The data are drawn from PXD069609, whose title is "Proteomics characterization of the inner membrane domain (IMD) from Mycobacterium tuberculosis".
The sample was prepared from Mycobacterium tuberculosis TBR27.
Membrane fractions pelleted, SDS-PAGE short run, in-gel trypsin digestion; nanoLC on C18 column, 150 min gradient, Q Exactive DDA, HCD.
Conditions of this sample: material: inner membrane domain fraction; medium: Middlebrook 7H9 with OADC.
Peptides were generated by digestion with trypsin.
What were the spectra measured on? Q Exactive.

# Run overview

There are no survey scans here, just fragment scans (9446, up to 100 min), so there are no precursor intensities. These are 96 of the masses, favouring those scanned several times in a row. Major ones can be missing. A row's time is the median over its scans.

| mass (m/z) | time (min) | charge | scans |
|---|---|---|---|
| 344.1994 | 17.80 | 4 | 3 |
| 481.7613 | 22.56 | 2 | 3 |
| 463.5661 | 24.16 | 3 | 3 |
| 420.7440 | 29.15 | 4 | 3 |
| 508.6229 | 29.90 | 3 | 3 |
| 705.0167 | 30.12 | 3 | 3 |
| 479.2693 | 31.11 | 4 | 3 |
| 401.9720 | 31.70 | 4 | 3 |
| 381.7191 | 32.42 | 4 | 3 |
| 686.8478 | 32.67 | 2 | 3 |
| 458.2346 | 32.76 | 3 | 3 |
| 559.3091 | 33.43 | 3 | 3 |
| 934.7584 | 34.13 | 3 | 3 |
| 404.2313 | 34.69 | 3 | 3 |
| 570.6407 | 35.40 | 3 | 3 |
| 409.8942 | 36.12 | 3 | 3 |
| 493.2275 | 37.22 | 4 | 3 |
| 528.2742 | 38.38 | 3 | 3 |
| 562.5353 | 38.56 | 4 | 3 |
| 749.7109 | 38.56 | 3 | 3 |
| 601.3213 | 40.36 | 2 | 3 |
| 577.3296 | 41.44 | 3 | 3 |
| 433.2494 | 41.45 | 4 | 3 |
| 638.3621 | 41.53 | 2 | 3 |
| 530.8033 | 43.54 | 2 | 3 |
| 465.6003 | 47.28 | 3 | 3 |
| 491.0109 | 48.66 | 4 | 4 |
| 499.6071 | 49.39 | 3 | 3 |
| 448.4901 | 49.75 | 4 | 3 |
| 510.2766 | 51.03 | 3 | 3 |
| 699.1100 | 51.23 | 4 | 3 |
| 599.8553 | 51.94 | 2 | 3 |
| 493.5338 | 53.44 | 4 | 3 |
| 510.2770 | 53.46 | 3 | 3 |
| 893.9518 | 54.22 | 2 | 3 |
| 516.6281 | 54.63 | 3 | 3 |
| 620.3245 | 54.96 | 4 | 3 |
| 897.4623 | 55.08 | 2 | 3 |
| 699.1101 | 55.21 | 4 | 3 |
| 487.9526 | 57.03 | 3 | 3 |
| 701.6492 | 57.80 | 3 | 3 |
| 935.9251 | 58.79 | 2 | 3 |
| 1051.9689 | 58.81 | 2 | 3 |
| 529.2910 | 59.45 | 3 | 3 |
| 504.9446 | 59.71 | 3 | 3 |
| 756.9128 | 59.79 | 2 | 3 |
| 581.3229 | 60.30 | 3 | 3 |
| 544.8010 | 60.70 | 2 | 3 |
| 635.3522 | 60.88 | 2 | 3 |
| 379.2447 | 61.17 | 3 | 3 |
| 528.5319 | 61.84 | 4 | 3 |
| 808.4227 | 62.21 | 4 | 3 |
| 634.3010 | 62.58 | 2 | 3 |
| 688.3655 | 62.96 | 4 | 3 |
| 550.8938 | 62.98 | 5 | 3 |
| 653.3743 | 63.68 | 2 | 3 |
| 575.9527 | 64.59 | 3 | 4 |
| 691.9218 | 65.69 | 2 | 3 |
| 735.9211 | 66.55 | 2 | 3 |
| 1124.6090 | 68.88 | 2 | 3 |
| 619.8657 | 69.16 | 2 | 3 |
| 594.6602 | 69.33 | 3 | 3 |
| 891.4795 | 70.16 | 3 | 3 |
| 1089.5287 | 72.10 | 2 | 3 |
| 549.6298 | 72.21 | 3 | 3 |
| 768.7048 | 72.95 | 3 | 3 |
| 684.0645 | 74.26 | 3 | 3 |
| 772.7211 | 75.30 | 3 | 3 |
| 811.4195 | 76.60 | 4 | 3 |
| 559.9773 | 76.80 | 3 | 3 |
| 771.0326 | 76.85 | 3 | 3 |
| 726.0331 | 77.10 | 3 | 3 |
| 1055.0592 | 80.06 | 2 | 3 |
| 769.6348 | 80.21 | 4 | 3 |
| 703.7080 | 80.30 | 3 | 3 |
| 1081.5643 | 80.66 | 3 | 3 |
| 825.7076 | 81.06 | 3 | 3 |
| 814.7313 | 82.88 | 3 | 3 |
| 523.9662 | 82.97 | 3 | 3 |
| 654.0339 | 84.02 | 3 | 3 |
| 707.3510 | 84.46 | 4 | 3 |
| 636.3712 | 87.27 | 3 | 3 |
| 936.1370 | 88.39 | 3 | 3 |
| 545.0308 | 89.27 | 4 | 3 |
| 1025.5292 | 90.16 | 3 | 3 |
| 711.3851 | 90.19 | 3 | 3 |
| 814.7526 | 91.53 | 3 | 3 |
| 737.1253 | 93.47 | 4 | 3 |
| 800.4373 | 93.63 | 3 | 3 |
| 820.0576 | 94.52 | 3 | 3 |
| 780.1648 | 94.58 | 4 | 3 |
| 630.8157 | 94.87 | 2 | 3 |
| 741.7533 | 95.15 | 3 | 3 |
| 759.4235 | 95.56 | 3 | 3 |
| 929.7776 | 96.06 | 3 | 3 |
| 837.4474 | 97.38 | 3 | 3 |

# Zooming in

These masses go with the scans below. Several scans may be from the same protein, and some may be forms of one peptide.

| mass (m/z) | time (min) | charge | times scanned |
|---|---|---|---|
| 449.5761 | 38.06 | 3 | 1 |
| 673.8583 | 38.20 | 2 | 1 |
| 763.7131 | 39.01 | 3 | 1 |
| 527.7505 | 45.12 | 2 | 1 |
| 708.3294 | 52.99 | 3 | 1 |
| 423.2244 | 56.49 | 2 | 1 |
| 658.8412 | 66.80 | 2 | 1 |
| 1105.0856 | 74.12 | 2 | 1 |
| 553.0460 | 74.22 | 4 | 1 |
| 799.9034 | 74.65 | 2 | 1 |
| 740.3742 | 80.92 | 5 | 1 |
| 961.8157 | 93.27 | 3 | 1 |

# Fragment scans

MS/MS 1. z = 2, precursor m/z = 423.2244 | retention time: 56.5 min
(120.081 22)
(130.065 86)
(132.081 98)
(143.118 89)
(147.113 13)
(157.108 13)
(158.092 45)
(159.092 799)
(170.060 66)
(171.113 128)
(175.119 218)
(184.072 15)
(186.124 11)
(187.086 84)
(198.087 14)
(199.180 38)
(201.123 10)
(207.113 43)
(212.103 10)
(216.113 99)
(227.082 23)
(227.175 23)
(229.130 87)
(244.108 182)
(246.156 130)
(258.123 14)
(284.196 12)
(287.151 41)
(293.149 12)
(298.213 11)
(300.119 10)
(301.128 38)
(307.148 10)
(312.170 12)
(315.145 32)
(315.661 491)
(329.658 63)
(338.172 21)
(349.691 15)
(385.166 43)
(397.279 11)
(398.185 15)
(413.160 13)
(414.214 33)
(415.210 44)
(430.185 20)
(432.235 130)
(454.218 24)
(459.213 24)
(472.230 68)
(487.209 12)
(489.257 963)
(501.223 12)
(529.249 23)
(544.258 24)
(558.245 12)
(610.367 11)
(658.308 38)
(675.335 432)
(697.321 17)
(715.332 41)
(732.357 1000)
Marked peaks: {"175.119": "y1+", "246.156": "y2+", "432.235": "y3+", "489.257": "y4+", "675.335": "y5+", "338.172": "y5++", "732.357": "y6+", "171.113": "b2+", "414.214": "b4+", "157.108": "y1-H2O+", "158.092": "y1-NH3+", "229.130": "y2-NH3+", "415.210": "y3-NH3+", "472.230": "y4-NH3+", "658.308": "y5-NH3+", "329.658": "y5-NH3++", "715.332": "y6-NH3+", "143.118": "a2+", "216.113": "int GW-CO", "244.108": "int GW", "258.123": "int WA", "301.128": "int GWG", "315.145": "int GWA", "430.185": "int WGW", "487.209": "int GWGW", "501.223": "int WGWA", "159.092": "imm. W"}
What it could be:
1. LGWGWAR	confident
Source protein: Methyltransferase (rebM_4, A0A0T9G5J5)

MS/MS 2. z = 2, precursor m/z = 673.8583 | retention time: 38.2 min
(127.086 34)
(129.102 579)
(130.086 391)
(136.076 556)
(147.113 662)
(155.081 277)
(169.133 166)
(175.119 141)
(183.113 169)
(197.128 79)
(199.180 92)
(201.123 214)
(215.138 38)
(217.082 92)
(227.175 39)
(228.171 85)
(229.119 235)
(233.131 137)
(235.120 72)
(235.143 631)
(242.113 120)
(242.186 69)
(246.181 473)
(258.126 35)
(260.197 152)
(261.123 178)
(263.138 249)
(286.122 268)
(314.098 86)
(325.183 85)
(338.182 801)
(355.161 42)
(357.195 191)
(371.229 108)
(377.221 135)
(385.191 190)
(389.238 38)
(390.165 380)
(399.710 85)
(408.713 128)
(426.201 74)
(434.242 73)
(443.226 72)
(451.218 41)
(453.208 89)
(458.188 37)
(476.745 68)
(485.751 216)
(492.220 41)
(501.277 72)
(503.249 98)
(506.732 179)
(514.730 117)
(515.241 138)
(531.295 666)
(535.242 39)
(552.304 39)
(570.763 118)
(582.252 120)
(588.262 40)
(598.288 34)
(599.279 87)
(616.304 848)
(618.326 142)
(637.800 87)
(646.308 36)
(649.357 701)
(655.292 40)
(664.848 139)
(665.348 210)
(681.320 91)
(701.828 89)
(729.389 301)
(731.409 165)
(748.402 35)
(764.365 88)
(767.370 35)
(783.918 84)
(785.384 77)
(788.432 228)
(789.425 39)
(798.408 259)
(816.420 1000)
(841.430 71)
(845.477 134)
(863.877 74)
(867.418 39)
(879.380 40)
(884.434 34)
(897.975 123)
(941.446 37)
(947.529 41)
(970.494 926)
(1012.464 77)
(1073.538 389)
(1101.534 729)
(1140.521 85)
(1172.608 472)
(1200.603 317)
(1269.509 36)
Marked peaks: {"147.113": "y1+", "246.181": "y2+", "377.221": "y3+", "434.242": "y4+", "531.295": "y5+", "618.326": "y6+", "731.409": "y7+", "501.277": "b5+", "616.304": "b6+", "729.389": "b7+", "816.420": "b8+", "408.713": "b8++", "970.494": "b10+", "485.751": "b10++", "1101.534": "b11+", "1200.603": "b12+", "129.102": "y1-H2O+", "130.086": "y1-NH3+", "228.171": "y2-H2O+", "598.288": "b6-H2O+", "599.279": "b6-NH3+", "798.408": "b8-H2O+", "399.710": "b8-H2O++", "476.745": "b10-H2O++", "788.432": "a8+", "1073.538": "a11+", "1172.608": "a12+", "664.848": "parent-H2O++", "665.348": "parent-NH3++", "127.086": "int PG-CO", "155.081": "int PG", "183.113": "int VT-H2O", "201.123": "int VT", "217.082": "int TD", "229.119": "int DL", "242.113": "int SPG", "286.122": "int PGM", "385.191": "int PGMV", "789.425": "a8+ isotope"}
What it could be:
1. RGSVTDLSPGMVK	confident
Source protein: Methyltransferase (rebM_4, A0A0T9G5J5)

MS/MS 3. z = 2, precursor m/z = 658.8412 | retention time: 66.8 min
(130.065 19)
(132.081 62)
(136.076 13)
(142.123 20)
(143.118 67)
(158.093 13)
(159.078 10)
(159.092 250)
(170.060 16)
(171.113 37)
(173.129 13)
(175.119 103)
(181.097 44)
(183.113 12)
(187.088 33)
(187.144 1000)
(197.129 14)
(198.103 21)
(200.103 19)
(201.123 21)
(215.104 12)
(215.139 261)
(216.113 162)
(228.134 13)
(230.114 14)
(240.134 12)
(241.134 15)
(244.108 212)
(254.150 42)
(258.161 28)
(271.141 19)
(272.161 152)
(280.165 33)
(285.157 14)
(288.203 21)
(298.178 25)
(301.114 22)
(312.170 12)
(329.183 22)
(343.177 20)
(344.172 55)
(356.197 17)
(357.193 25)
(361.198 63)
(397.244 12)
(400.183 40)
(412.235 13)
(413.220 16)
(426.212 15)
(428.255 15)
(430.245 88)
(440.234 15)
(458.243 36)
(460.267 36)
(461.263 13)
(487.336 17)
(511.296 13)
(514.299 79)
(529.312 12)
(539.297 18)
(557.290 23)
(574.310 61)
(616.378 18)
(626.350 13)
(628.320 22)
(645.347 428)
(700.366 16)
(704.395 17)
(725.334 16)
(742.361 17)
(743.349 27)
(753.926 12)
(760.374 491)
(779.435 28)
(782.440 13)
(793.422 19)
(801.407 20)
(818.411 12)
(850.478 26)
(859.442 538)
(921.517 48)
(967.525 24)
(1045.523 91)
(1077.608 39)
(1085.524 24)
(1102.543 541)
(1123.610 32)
Marked peaks: {"175.119": "y1+", "361.198": "y2+", "460.267": "y3+", "574.310": "y4+", "645.347": "y5+", "760.374": "y6+", "859.442": "y7+", "1045.523": "y8+", "1102.543": "y9+", "215.139": "b2+", "272.161": "b3+", "458.243": "b4+", "158.093": "y1-NH3+", "344.172": "y2-NH3+", "628.320": "y5-NH3+", "742.361": "y6-H2O+", "1085.524": "y9-NH3+", "197.129": "b2-H2O+", "254.150": "b3-H2O+", "440.234": "b4-H2O+", "539.297": "b5-H2O+", "187.144": "a2+", "430.245": "a4+", "215.104": "int VD", "216.113": "int GW-CO", "244.108": "int GW", "285.157": "int ANV", "301.114": "int DAN", "343.177": "int GWV", "357.193": "int LGW", "400.183": "int VDAN", "159.092": "imm. W", "461.263": "y3+ isotope"}
What it could be:
1. TLGWVDANVWR	confident
Source protein: Methyltransferase (rebM_4, A0A0T9G5J5)
Further peaks fit a co-eluting peptide: AVPTVVTGAVGVAAYEALRK (3+, m/z 658.05): b2+ 171.113, y4+ 487.336, y5+ 616.378, y6+ 779.435, y7+ 850.478, y8+ 921.517, y10+ 1077.608

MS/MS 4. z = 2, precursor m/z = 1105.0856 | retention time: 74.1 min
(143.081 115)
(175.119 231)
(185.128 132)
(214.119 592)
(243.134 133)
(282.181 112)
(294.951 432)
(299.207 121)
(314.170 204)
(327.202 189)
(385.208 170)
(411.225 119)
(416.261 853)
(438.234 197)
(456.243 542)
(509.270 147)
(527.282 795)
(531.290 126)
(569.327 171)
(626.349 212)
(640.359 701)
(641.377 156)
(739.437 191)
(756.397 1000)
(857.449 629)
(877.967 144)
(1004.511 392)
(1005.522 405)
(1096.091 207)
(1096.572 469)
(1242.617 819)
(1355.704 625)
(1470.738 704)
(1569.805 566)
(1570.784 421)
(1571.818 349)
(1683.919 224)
Marked peaks: {"175.119": "y1+", "416.261": "y3+", "531.290": "y4+", "756.397": "y6+", "857.449": "y7+", "1004.511": "y8+", "1242.617": "y10+", "1355.704": "y11+", "1470.738": "y12+", "1569.805": "y13+", "143.081": "b2+", "214.119": "b3+", "327.202": "b4+", "456.243": "b5+", "527.282": "b6+", "640.359": "b7+", "739.437": "b8+", "438.234": "b5-H2O+", "509.270": "b6-H2O+", "299.207": "a4+", "1096.091": "parent-H2O++", "1096.572": "parent-NH3++", "185.128": "int AL", "243.134": "int LE", "314.170": "int ALE", "385.208": "int AALE", "1005.522": "y8+ isotope", "1570.784": "y13+ isotope"}
What it could be:
1. AAALEALVDLHTFTPQDLQR	confident
Source protein: Methyltransferase (rebM_4, A0A0T9G5J5)

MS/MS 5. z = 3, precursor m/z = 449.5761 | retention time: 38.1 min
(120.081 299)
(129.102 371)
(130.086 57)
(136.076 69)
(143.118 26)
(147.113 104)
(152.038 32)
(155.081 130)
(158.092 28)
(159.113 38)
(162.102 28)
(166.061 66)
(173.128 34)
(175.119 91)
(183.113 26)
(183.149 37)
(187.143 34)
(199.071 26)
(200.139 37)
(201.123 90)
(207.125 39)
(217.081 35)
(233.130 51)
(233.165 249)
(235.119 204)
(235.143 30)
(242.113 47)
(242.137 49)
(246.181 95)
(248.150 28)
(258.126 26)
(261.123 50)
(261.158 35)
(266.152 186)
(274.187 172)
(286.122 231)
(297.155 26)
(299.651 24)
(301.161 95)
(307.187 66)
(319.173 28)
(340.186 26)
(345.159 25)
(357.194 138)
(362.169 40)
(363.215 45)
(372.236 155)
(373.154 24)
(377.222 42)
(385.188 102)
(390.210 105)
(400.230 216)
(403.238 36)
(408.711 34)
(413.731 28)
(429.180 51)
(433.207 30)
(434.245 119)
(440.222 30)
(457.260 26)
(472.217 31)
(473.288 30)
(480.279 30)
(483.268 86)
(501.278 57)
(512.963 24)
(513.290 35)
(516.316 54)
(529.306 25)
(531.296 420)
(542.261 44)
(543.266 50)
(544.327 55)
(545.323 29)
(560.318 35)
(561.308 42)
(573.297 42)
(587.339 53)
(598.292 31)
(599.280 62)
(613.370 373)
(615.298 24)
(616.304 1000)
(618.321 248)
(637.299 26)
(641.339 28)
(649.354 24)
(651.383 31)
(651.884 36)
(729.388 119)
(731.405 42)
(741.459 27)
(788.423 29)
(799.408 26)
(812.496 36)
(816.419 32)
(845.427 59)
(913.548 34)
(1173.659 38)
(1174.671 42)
Same neutral mass as scan 2, at another charge and at about the same time. Shared peaks include that scan's b8++, y1+, y2+, y3+, y4+, y5+, y6+ and y7+.
Marked peaks: {"147.113": "y1+", "246.181": "y2+", "377.222": "y3+", "434.245": "y4+", "531.296": "y5+", "266.152": "y5++", "618.321": "y6+", "731.405": "y7+", "301.161": "b3+", "400.230": "b4+", "501.278": "b5+", "616.304": "b6+", "729.388": "b7+", "816.419": "b8+", "408.711": "b8++", "129.102": "y1-H2O+", "130.086": "y1-NH3+", "483.268": "b5-H2O+", "242.137": "b5-H2O++", "598.292": "b6-H2O+", "599.280": "b6-NH3+", "299.651": "b6-H2O++", "542.261": "b11-H2O++", "372.236": "a4+", "473.288": "a5+", "788.423": "a8+", "155.081": "int PG", "173.128": "int VT-CO", "183.113": "int VT-H2O", "199.071": "int TD-H2O", "201.123": "int VT", "217.081": "int TD", "242.113": "int SPG", "286.122": "int PGM", "373.154": "int SPGM", "385.188": "int PGMV"}
What it could be:
1. RGSVTDLSPGMVK	confident
Source protein: Methyltransferase (rebM_4, A0A0T9G5J5)

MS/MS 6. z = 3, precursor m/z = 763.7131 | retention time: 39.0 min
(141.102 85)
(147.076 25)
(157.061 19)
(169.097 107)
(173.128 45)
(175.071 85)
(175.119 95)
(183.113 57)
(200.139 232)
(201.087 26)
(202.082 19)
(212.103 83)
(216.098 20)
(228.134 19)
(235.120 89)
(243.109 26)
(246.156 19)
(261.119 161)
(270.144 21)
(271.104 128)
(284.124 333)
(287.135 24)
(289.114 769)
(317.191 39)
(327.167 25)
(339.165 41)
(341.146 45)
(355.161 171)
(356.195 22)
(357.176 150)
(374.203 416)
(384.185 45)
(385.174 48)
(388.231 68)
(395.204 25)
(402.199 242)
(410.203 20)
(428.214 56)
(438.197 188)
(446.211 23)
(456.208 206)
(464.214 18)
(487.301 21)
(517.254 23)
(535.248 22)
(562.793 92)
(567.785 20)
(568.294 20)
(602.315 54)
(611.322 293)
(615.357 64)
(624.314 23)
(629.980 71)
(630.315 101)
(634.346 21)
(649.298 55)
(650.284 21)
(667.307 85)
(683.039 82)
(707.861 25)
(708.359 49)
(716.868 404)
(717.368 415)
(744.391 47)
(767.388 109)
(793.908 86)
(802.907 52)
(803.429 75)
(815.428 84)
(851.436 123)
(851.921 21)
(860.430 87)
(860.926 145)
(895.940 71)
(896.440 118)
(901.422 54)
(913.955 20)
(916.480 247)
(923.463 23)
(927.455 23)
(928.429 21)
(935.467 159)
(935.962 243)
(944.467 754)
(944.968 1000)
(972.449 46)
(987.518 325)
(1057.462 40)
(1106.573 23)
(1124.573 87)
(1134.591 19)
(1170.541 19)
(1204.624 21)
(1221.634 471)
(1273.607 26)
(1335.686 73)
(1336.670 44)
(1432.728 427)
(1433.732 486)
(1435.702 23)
Marked peaks: {"175.119": "y1+", "246.156": "y2+", "317.191": "y3+", "388.231": "y4+", "487.301": "y5+", "615.357": "y6+", "744.391": "y7+", "815.428": "y8+", "916.480": "y9+", "987.518": "y10+", "1124.573": "y11+", "562.793": "y11++", "1221.634": "y12+", "611.322": "y12++", "1335.686": "y13+", "1432.728": "y14+", "716.868": "y14++", "767.388": "y15++", "802.907": "y16++", "860.430": "y17++", "895.940": "y18++", "944.467": "y19++", "175.071": "b2+", "289.114": "b3+", "402.199": "b4+", "1106.573": "y11-H2O+", "1204.624": "y12-NH3+", "602.315": "y12-H2O++", "707.861": "y14-H2O++", "708.359": "y14-NH3++", "793.908": "y16-H2O++", "851.921": "y17-NH3++", "935.467": "y19-H2O++", "935.962": "y19-NH3++", "157.061": "b2-H2O+", "271.104": "b3-H2O+", "384.185": "b4-H2O+", "385.174": "b4-NH3+", "667.307": "b7-H2O+", "147.076": "a2+", "261.119": "a3+", "374.203": "a4+", "141.102": "int PA-CO", "169.097": "int PA", "200.139": "int NI-CO", "201.087": "int AE", "202.082": "int SN", "212.103": "int PN", "228.134": "int NI", "235.120": "int PH", "270.144": "int ATP", "284.124": "int PAD", "339.165": "int EQV-H2O", "355.161": "int PADA", "357.176": "int EQV", "410.203": "int TPNP", "428.214": "int AEQV", "446.211": "int PNPH", "456.208": "int PADAT", "517.254": "int PNPHA", "717.368": "y14++ isotope", "860.926": "y17++ isotope", "896.440": "y18++ isotope", "944.968": "y19++ isotope", "1336.670": "y13+ isotope", "1433.732": "y14+ isotope"}
What it could be:
1. SSNIPADATPNPHATAEQVAAAR	confident
Source protein: Methyltransferase (rebM_4, A0A0T9G5J5)

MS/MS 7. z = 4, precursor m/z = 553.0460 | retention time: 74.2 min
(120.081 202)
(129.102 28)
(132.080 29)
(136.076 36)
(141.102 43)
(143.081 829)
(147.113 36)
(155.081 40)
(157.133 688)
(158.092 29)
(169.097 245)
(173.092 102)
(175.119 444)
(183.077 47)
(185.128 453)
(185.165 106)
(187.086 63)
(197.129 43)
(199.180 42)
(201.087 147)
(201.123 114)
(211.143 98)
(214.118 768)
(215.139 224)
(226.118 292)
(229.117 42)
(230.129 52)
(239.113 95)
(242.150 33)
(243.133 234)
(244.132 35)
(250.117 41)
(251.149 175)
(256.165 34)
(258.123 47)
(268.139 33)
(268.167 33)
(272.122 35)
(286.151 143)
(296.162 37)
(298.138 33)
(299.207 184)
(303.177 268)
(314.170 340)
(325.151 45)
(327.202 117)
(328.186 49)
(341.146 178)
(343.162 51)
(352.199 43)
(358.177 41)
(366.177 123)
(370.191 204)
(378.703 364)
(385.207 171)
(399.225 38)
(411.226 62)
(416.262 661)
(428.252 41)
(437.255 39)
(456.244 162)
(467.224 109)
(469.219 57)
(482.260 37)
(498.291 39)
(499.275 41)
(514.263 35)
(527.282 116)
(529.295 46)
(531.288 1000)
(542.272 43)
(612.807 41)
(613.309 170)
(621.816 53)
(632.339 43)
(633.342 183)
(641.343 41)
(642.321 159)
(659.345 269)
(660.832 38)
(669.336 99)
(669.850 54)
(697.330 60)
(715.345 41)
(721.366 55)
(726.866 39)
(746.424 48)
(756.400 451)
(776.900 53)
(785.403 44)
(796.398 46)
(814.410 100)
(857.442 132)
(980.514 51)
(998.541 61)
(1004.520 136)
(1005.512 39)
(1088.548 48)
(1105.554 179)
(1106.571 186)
Same neutral mass as scan 4, in a different charge state and at about the same time. Recurring here: that scan's b5+, b6+, y1+, y3+, y4+, y6+, y7+ and y8+.
Marked peaks: {"175.119": "y1+", "303.177": "y2+", "416.262": "y3+", "531.288": "y4+", "659.345": "y5+", "756.400": "y6+", "378.703": "y6++", "857.442": "y7+", "1004.520": "y8+", "1105.554": "y9+", "621.816": "y10++", "785.403": "y13++", "143.081": "b2+", "214.118": "b3+", "327.202": "b4+", "456.244": "b5+", "527.282": "b6+", "158.092": "y1-NH3+", "286.151": "y2-NH3+", "514.263": "y4-NH3+", "642.321": "y5-NH3+", "370.191": "y6-NH3++", "612.807": "y10-H2O++", "726.866": "y12-H2O++", "299.207": "a4+", "428.252": "a5+", "157.133": "int AL-CO", "173.092": "int EA-CO", "183.077": "int EA-H2O", "185.128": "int AL", "201.087": "int EA", "201.123": "int DL-CO", "215.139": "int LE-CO", "226.118": "int PQ", "229.117": "int DL", "239.113": "int HT", "242.150": "int LQ", "243.133": "int LE", "251.149": "int LH", "256.165": "int AAL", "296.162": "int ALE-H2O", "314.170": "int ALE", "328.186": "int LVD", "341.146": "int PQD", "352.199": "int LHT", "366.177": "int DLH", "385.207": "int AALE", "399.225": "int ALVD", "467.224": "int DLHT", "120.081": "imm. F", "244.132": "int LE isotope", "1005.512": "y8+ isotope", "1106.571": "y9+ isotope"}
What it could be:
1. AAALEALVDLHTFTPQDLQR	confident
Source protein: Methyltransferase (rebM_4, A0A0T9G5J5)

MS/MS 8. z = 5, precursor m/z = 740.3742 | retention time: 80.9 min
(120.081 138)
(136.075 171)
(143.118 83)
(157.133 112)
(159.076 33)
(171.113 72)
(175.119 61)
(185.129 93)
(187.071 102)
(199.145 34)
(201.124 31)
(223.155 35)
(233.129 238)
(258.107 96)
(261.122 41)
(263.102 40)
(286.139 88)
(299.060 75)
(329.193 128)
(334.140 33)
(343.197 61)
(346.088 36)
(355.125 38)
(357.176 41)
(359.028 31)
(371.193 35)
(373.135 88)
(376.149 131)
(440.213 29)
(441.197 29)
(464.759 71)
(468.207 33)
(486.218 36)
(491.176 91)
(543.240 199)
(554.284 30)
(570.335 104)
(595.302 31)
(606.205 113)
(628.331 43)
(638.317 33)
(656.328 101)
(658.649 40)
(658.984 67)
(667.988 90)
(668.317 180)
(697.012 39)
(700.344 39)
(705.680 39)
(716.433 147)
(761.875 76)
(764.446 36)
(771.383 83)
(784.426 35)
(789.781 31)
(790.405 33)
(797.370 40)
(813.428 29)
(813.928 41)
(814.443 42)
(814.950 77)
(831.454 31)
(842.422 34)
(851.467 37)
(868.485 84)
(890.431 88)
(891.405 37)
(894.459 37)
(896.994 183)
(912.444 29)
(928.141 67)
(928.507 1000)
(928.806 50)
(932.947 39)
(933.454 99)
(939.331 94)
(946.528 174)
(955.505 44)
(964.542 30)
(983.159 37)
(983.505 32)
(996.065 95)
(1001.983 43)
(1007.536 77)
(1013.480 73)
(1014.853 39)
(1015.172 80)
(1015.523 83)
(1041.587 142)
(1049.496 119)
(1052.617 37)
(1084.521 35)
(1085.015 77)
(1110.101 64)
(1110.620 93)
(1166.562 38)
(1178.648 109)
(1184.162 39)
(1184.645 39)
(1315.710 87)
Marked peaks: {"175.119": "y1+", "716.433": "y6+", "831.454": "y7+", "928.507": "y8+", "464.759": "y8++", "1041.587": "y9+", "1178.648": "y10+", "1315.710": "y11+", "764.446": "y13++", "868.485": "y15++", "896.994": "y16++", "946.528": "y17++", "996.065": "y18++", "1052.617": "y19++", "1110.101": "y20++", "851.467": "y23+++", "928.141": "y25+++", "1014.853": "y27+++", "171.113": "b2+", "286.139": "b3+", "357.176": "b4+", "486.218": "b5+", "543.240": "b6+", "656.328": "b7+", "814.443": "y7-NH3+", "468.207": "b5-H2O+", "638.317": "b7-H2O+", "143.118": "a2+", "628.331": "a7+", "159.076": "int AD-CO", "187.071": "int AD", "199.145": "int VV", "201.124": "int LS", "233.129": "int PY-CO", "258.107": "int ADA", "261.122": "int PY", "263.102": "int FD", "334.140": "int DAF", "346.088": "int DDD", "371.193": "int AEGI", "373.135": "int DAEG", "376.149": "int PYD", "441.197": "int PDVE", "491.176": "int PYDD", "554.284": "int PDVEL", "606.205": "int PYDDD", "120.081": "imm. F", "136.075": "imm. Y", "1015.172": "y27+++ isotope", "1015.523": "y27+++ 2nd isotope", "1110.620": "y20++ isotope"}
What it could be:
1. VADAEGIPYDDDAFDLVVGHAVLHHIPDVELSLR	confident
Source protein: Methyltransferase (rebM_4, A0A0T9G5J5)

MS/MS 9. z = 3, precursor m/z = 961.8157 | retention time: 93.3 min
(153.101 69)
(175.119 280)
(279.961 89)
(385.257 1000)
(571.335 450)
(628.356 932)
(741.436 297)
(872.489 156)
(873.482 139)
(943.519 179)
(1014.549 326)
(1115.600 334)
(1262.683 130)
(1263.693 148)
Marked peaks: {"175.119": "y1+", "385.257": "y3+", "571.335": "y4+", "628.356": "y5+", "741.436": "y6+", "872.489": "y7+", "943.519": "y8+", "1014.549": "y9+", "1115.600": "y10+", "873.482": "y7+ isotope"}
What it could be:
1. IAHNAGAVEVQTATEEFTAAMLGWPLR	probable
Source protein: Methyltransferase (rebM_4, A0A0T9G5J5)

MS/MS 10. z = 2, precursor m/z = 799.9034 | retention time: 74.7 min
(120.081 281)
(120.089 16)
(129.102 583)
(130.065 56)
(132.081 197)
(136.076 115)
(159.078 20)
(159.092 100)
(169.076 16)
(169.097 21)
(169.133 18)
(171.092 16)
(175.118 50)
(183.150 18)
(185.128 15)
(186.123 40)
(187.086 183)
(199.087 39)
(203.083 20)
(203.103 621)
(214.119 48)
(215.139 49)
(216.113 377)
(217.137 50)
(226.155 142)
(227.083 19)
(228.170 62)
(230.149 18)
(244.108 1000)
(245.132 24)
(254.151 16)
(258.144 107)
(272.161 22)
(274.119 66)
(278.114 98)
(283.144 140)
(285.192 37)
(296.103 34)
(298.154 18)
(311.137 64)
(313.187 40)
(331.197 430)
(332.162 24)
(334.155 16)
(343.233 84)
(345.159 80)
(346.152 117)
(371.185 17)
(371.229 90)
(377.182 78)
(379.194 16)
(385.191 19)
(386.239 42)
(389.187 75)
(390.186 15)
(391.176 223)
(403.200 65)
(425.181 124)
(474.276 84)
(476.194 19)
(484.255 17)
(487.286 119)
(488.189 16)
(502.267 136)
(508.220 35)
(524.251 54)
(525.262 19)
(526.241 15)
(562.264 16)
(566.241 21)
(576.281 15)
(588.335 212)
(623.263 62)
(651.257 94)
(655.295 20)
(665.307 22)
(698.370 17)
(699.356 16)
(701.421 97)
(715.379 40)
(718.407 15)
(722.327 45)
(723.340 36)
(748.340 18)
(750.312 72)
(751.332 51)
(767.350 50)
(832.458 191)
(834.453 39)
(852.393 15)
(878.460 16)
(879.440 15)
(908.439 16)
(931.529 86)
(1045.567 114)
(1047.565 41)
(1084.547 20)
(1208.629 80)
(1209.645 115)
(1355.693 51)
Marked peaks: {"203.103": "y2+", "331.197": "y3+", "487.286": "y5+", "588.335": "y6+", "701.421": "y7+", "832.458": "y8+", "931.529": "y9+", "1045.567": "y10+", "1208.629": "y11+", "1355.693": "y12+", "244.108": "b2+", "391.176": "b3+", "767.350": "b6+", "313.187": "y3-H2O+", "651.257": "b5-NH3+", "216.113": "a2+", "159.078": "int TG", "186.123": "int NV-CO", "214.119": "int NV", "215.139": "int IT", "217.137": "int MI-CO", "226.155": "int KP", "228.170": "int VK", "245.132": "int MI", "254.151": "int ITG-H2O", "258.144": "int TGV", "272.161": "int ITG", "278.114": "int YN", "283.144": "int FY-CO", "285.192": "int GVK", "311.137": "int FY", "334.155": "int WF", "345.159": "int NVM", "371.229": "int ITGV", "377.182": "int YNV", "386.239": "int TGVK", "403.200": "int MITG", "425.181": "int FYN", "508.220": "int YNVM", "524.251": "int FYNV", "120.081": "imm. F", "136.076": "imm. Y", "159.092": "imm. W", "525.262": "int FYNV isotope", "1209.645": "y11+ isotope"}
What it could be:
1. GWFYNVMITGVKPS	confident
Source protein: Methyltransferase (rebM_4, A0A0T9G5J5)

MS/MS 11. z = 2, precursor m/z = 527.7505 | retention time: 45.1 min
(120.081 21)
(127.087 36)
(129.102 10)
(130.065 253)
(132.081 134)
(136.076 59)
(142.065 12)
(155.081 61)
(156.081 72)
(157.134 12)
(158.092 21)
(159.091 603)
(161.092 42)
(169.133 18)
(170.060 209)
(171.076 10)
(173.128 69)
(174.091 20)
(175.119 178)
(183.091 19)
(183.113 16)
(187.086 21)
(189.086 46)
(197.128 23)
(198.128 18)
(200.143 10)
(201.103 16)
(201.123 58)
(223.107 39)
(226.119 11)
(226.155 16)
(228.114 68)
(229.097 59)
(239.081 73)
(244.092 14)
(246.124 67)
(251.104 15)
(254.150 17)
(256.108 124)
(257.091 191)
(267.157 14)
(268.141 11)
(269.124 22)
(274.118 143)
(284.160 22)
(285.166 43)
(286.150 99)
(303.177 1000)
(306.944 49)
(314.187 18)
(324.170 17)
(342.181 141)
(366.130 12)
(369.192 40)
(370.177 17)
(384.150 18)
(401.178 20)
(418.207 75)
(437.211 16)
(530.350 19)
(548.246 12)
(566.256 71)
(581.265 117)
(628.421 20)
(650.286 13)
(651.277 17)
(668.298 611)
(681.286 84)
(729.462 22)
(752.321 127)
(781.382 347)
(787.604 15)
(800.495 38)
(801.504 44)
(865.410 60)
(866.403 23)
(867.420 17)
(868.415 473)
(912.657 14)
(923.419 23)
Marked peaks: {"175.119": "y1+", "303.177": "y2+", "418.207": "y3+", "581.265": "y4+", "668.298": "y5+", "781.382": "y6+", "868.415": "y7+", "274.118": "b2+", "752.321": "b6+", "158.092": "y1-NH3+", "285.166": "y2-H2O+", "286.150": "y2-NH3+", "401.178": "y3-NH3+", "650.286": "y5-H2O+", "651.277": "y5-NH3+", "256.108": "b2-H2O+", "369.192": "b3-H2O+", "246.124": "a2+", "173.128": "int SI-CO", "183.113": "int SI-H2O", "201.123": "int SI", "223.107": "int SY-CO", "244.092": "int DQ", "251.104": "int SY", "366.130": "int SYD", "136.076": "imm. Y", "159.091": "imm. W"}
What it could be:
1. WSISYDQR	confident
Source protein: Methyltransferase (rebM_4, A0A0T9G5J5)

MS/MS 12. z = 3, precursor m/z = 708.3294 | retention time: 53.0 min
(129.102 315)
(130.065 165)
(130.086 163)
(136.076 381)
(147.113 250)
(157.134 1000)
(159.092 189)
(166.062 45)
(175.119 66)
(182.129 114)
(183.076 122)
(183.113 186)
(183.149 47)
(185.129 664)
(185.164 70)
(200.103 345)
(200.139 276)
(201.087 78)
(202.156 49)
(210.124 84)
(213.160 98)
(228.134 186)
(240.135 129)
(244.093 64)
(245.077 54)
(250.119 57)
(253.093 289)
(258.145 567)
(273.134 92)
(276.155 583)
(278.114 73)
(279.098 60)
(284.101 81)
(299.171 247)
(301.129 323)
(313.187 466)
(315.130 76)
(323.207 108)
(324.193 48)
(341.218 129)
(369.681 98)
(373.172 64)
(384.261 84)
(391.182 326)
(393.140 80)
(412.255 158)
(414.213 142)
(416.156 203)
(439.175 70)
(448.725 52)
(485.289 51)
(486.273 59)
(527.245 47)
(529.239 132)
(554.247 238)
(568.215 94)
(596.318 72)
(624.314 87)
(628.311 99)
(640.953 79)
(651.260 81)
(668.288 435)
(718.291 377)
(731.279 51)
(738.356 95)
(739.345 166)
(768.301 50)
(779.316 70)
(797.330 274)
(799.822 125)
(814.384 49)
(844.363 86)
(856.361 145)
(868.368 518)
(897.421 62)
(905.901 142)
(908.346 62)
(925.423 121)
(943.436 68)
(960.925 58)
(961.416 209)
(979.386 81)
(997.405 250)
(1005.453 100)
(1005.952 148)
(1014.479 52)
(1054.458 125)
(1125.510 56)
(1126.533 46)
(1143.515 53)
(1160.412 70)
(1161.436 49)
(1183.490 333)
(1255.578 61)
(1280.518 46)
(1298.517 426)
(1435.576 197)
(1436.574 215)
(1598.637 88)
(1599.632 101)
Marked peaks: {"147.113": "y1+", "276.155": "y2+", "391.182": "y3+", "554.247": "y4+", "668.288": "y5+", "797.330": "y6+", "868.368": "y7+", "997.405": "y8+", "1183.490": "y9+", "1298.517": "y10+", "1435.576": "y11+", "718.291": "y11++", "1598.637": "y12+", "799.822": "y12++", "856.361": "y13++", "905.901": "y14++", "1005.453": "y16++", "185.129": "b2+", "313.187": "b3+", "412.255": "b4+", "628.311": "b10++", "129.102": "y1-H2O+", "130.086": "y1-NH3+", "258.145": "y2-H2O+", "373.172": "y3-H2O+", "651.260": "y5-NH3+", "779.316": "y6-H2O+", "960.925": "y15-H2O++", "961.416": "y15-NH3++", "157.134": "a2+", "384.261": "a4+", "183.076": "int EA-H2O", "185.164": "int VL-CO", "200.103": "int AQ", "200.139": "int QV-CO", "201.087": "int EA", "213.160": "int VL", "228.134": "int QV", "244.093": "int EN", "245.077": "int DE", "250.119": "int NY-CO", "253.093": "int HD", "273.134": "int YH-CO", "278.114": "int NY", "279.098": "int YD", "299.171": "int AQV", "301.129": "int YH", "315.130": "int AEN", "341.218": "int QVL", "393.140": "int NYD", "414.213": "int LYH", "416.156": "int YHD", "439.175": "int HDW", "529.239": "int LYHD", "568.215": "int HDWE", "136.076": "imm. Y", "159.092": "imm. W", "1005.952": "y16++ isotope", "1436.574": "y11+ isotope", "1599.632": "y12+ isotope"}
What it could be:
1. LAQVLYHDWEAENYDEK	confident
Source protein: Methyltransferase (rebM_4, A0A0T9G5J5)

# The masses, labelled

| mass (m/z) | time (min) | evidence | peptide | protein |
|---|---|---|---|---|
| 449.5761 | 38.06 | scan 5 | RGSVTDLSPGMVK | Methyltransferase (A0A0T9G5J5) |
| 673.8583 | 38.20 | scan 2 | RGSVTDLSPGMVK | Methyltransferase (A0A0T9G5J5) |
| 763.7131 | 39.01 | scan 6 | SSNIPADATPNPHATAEQVAAAR | Methyltransferase (A0A0T9G5J5) |
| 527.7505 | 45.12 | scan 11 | WSISYDQR | Methyltransferase (A0A0T9G5J5) |
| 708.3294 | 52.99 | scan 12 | LAQVLYHDWEAENYDEK | Methyltransferase (A0A0T9G5J5) |
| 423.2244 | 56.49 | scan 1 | LGWGWAR | Methyltransferase (A0A0T9G5J5) |
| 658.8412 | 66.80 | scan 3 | TLGWVDANVWR | Methyltransferase (A0A0T9G5J5) |
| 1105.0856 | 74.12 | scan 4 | AAALEALVDLHTFTPQDLQR | Methyltransferase (A0A0T9G5J5) |
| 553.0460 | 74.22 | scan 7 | AAALEALVDLHTFTPQDLQR | Methyltransferase (A0A0T9G5J5) |
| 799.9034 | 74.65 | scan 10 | GWFYNVMITGVKPS | Methyltransferase (A0A0T9G5J5) |
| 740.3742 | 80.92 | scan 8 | VADAEGIPYDDDAFDLVVGHAVLHHIPDVELSLR | Methyltransferase (A0A0T9G5J5) |
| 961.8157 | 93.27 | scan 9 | IAHNAGAVEVQTATEEFTAAMLGWPLR | Methyltransferase (A0A0T9G5J5) |

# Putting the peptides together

- Scans 1, 2, 3, 4, 5, 6, 7, 8, 9, 10, 11 and 12: 10 peptides of Methyltransferase (rebM_4, A0A0T9G5J5). These scans cover residues 14-36, 41-65, 113-125, 142-175, 237-283, 294-300, 308-318 and 324-337 of its 337 residues.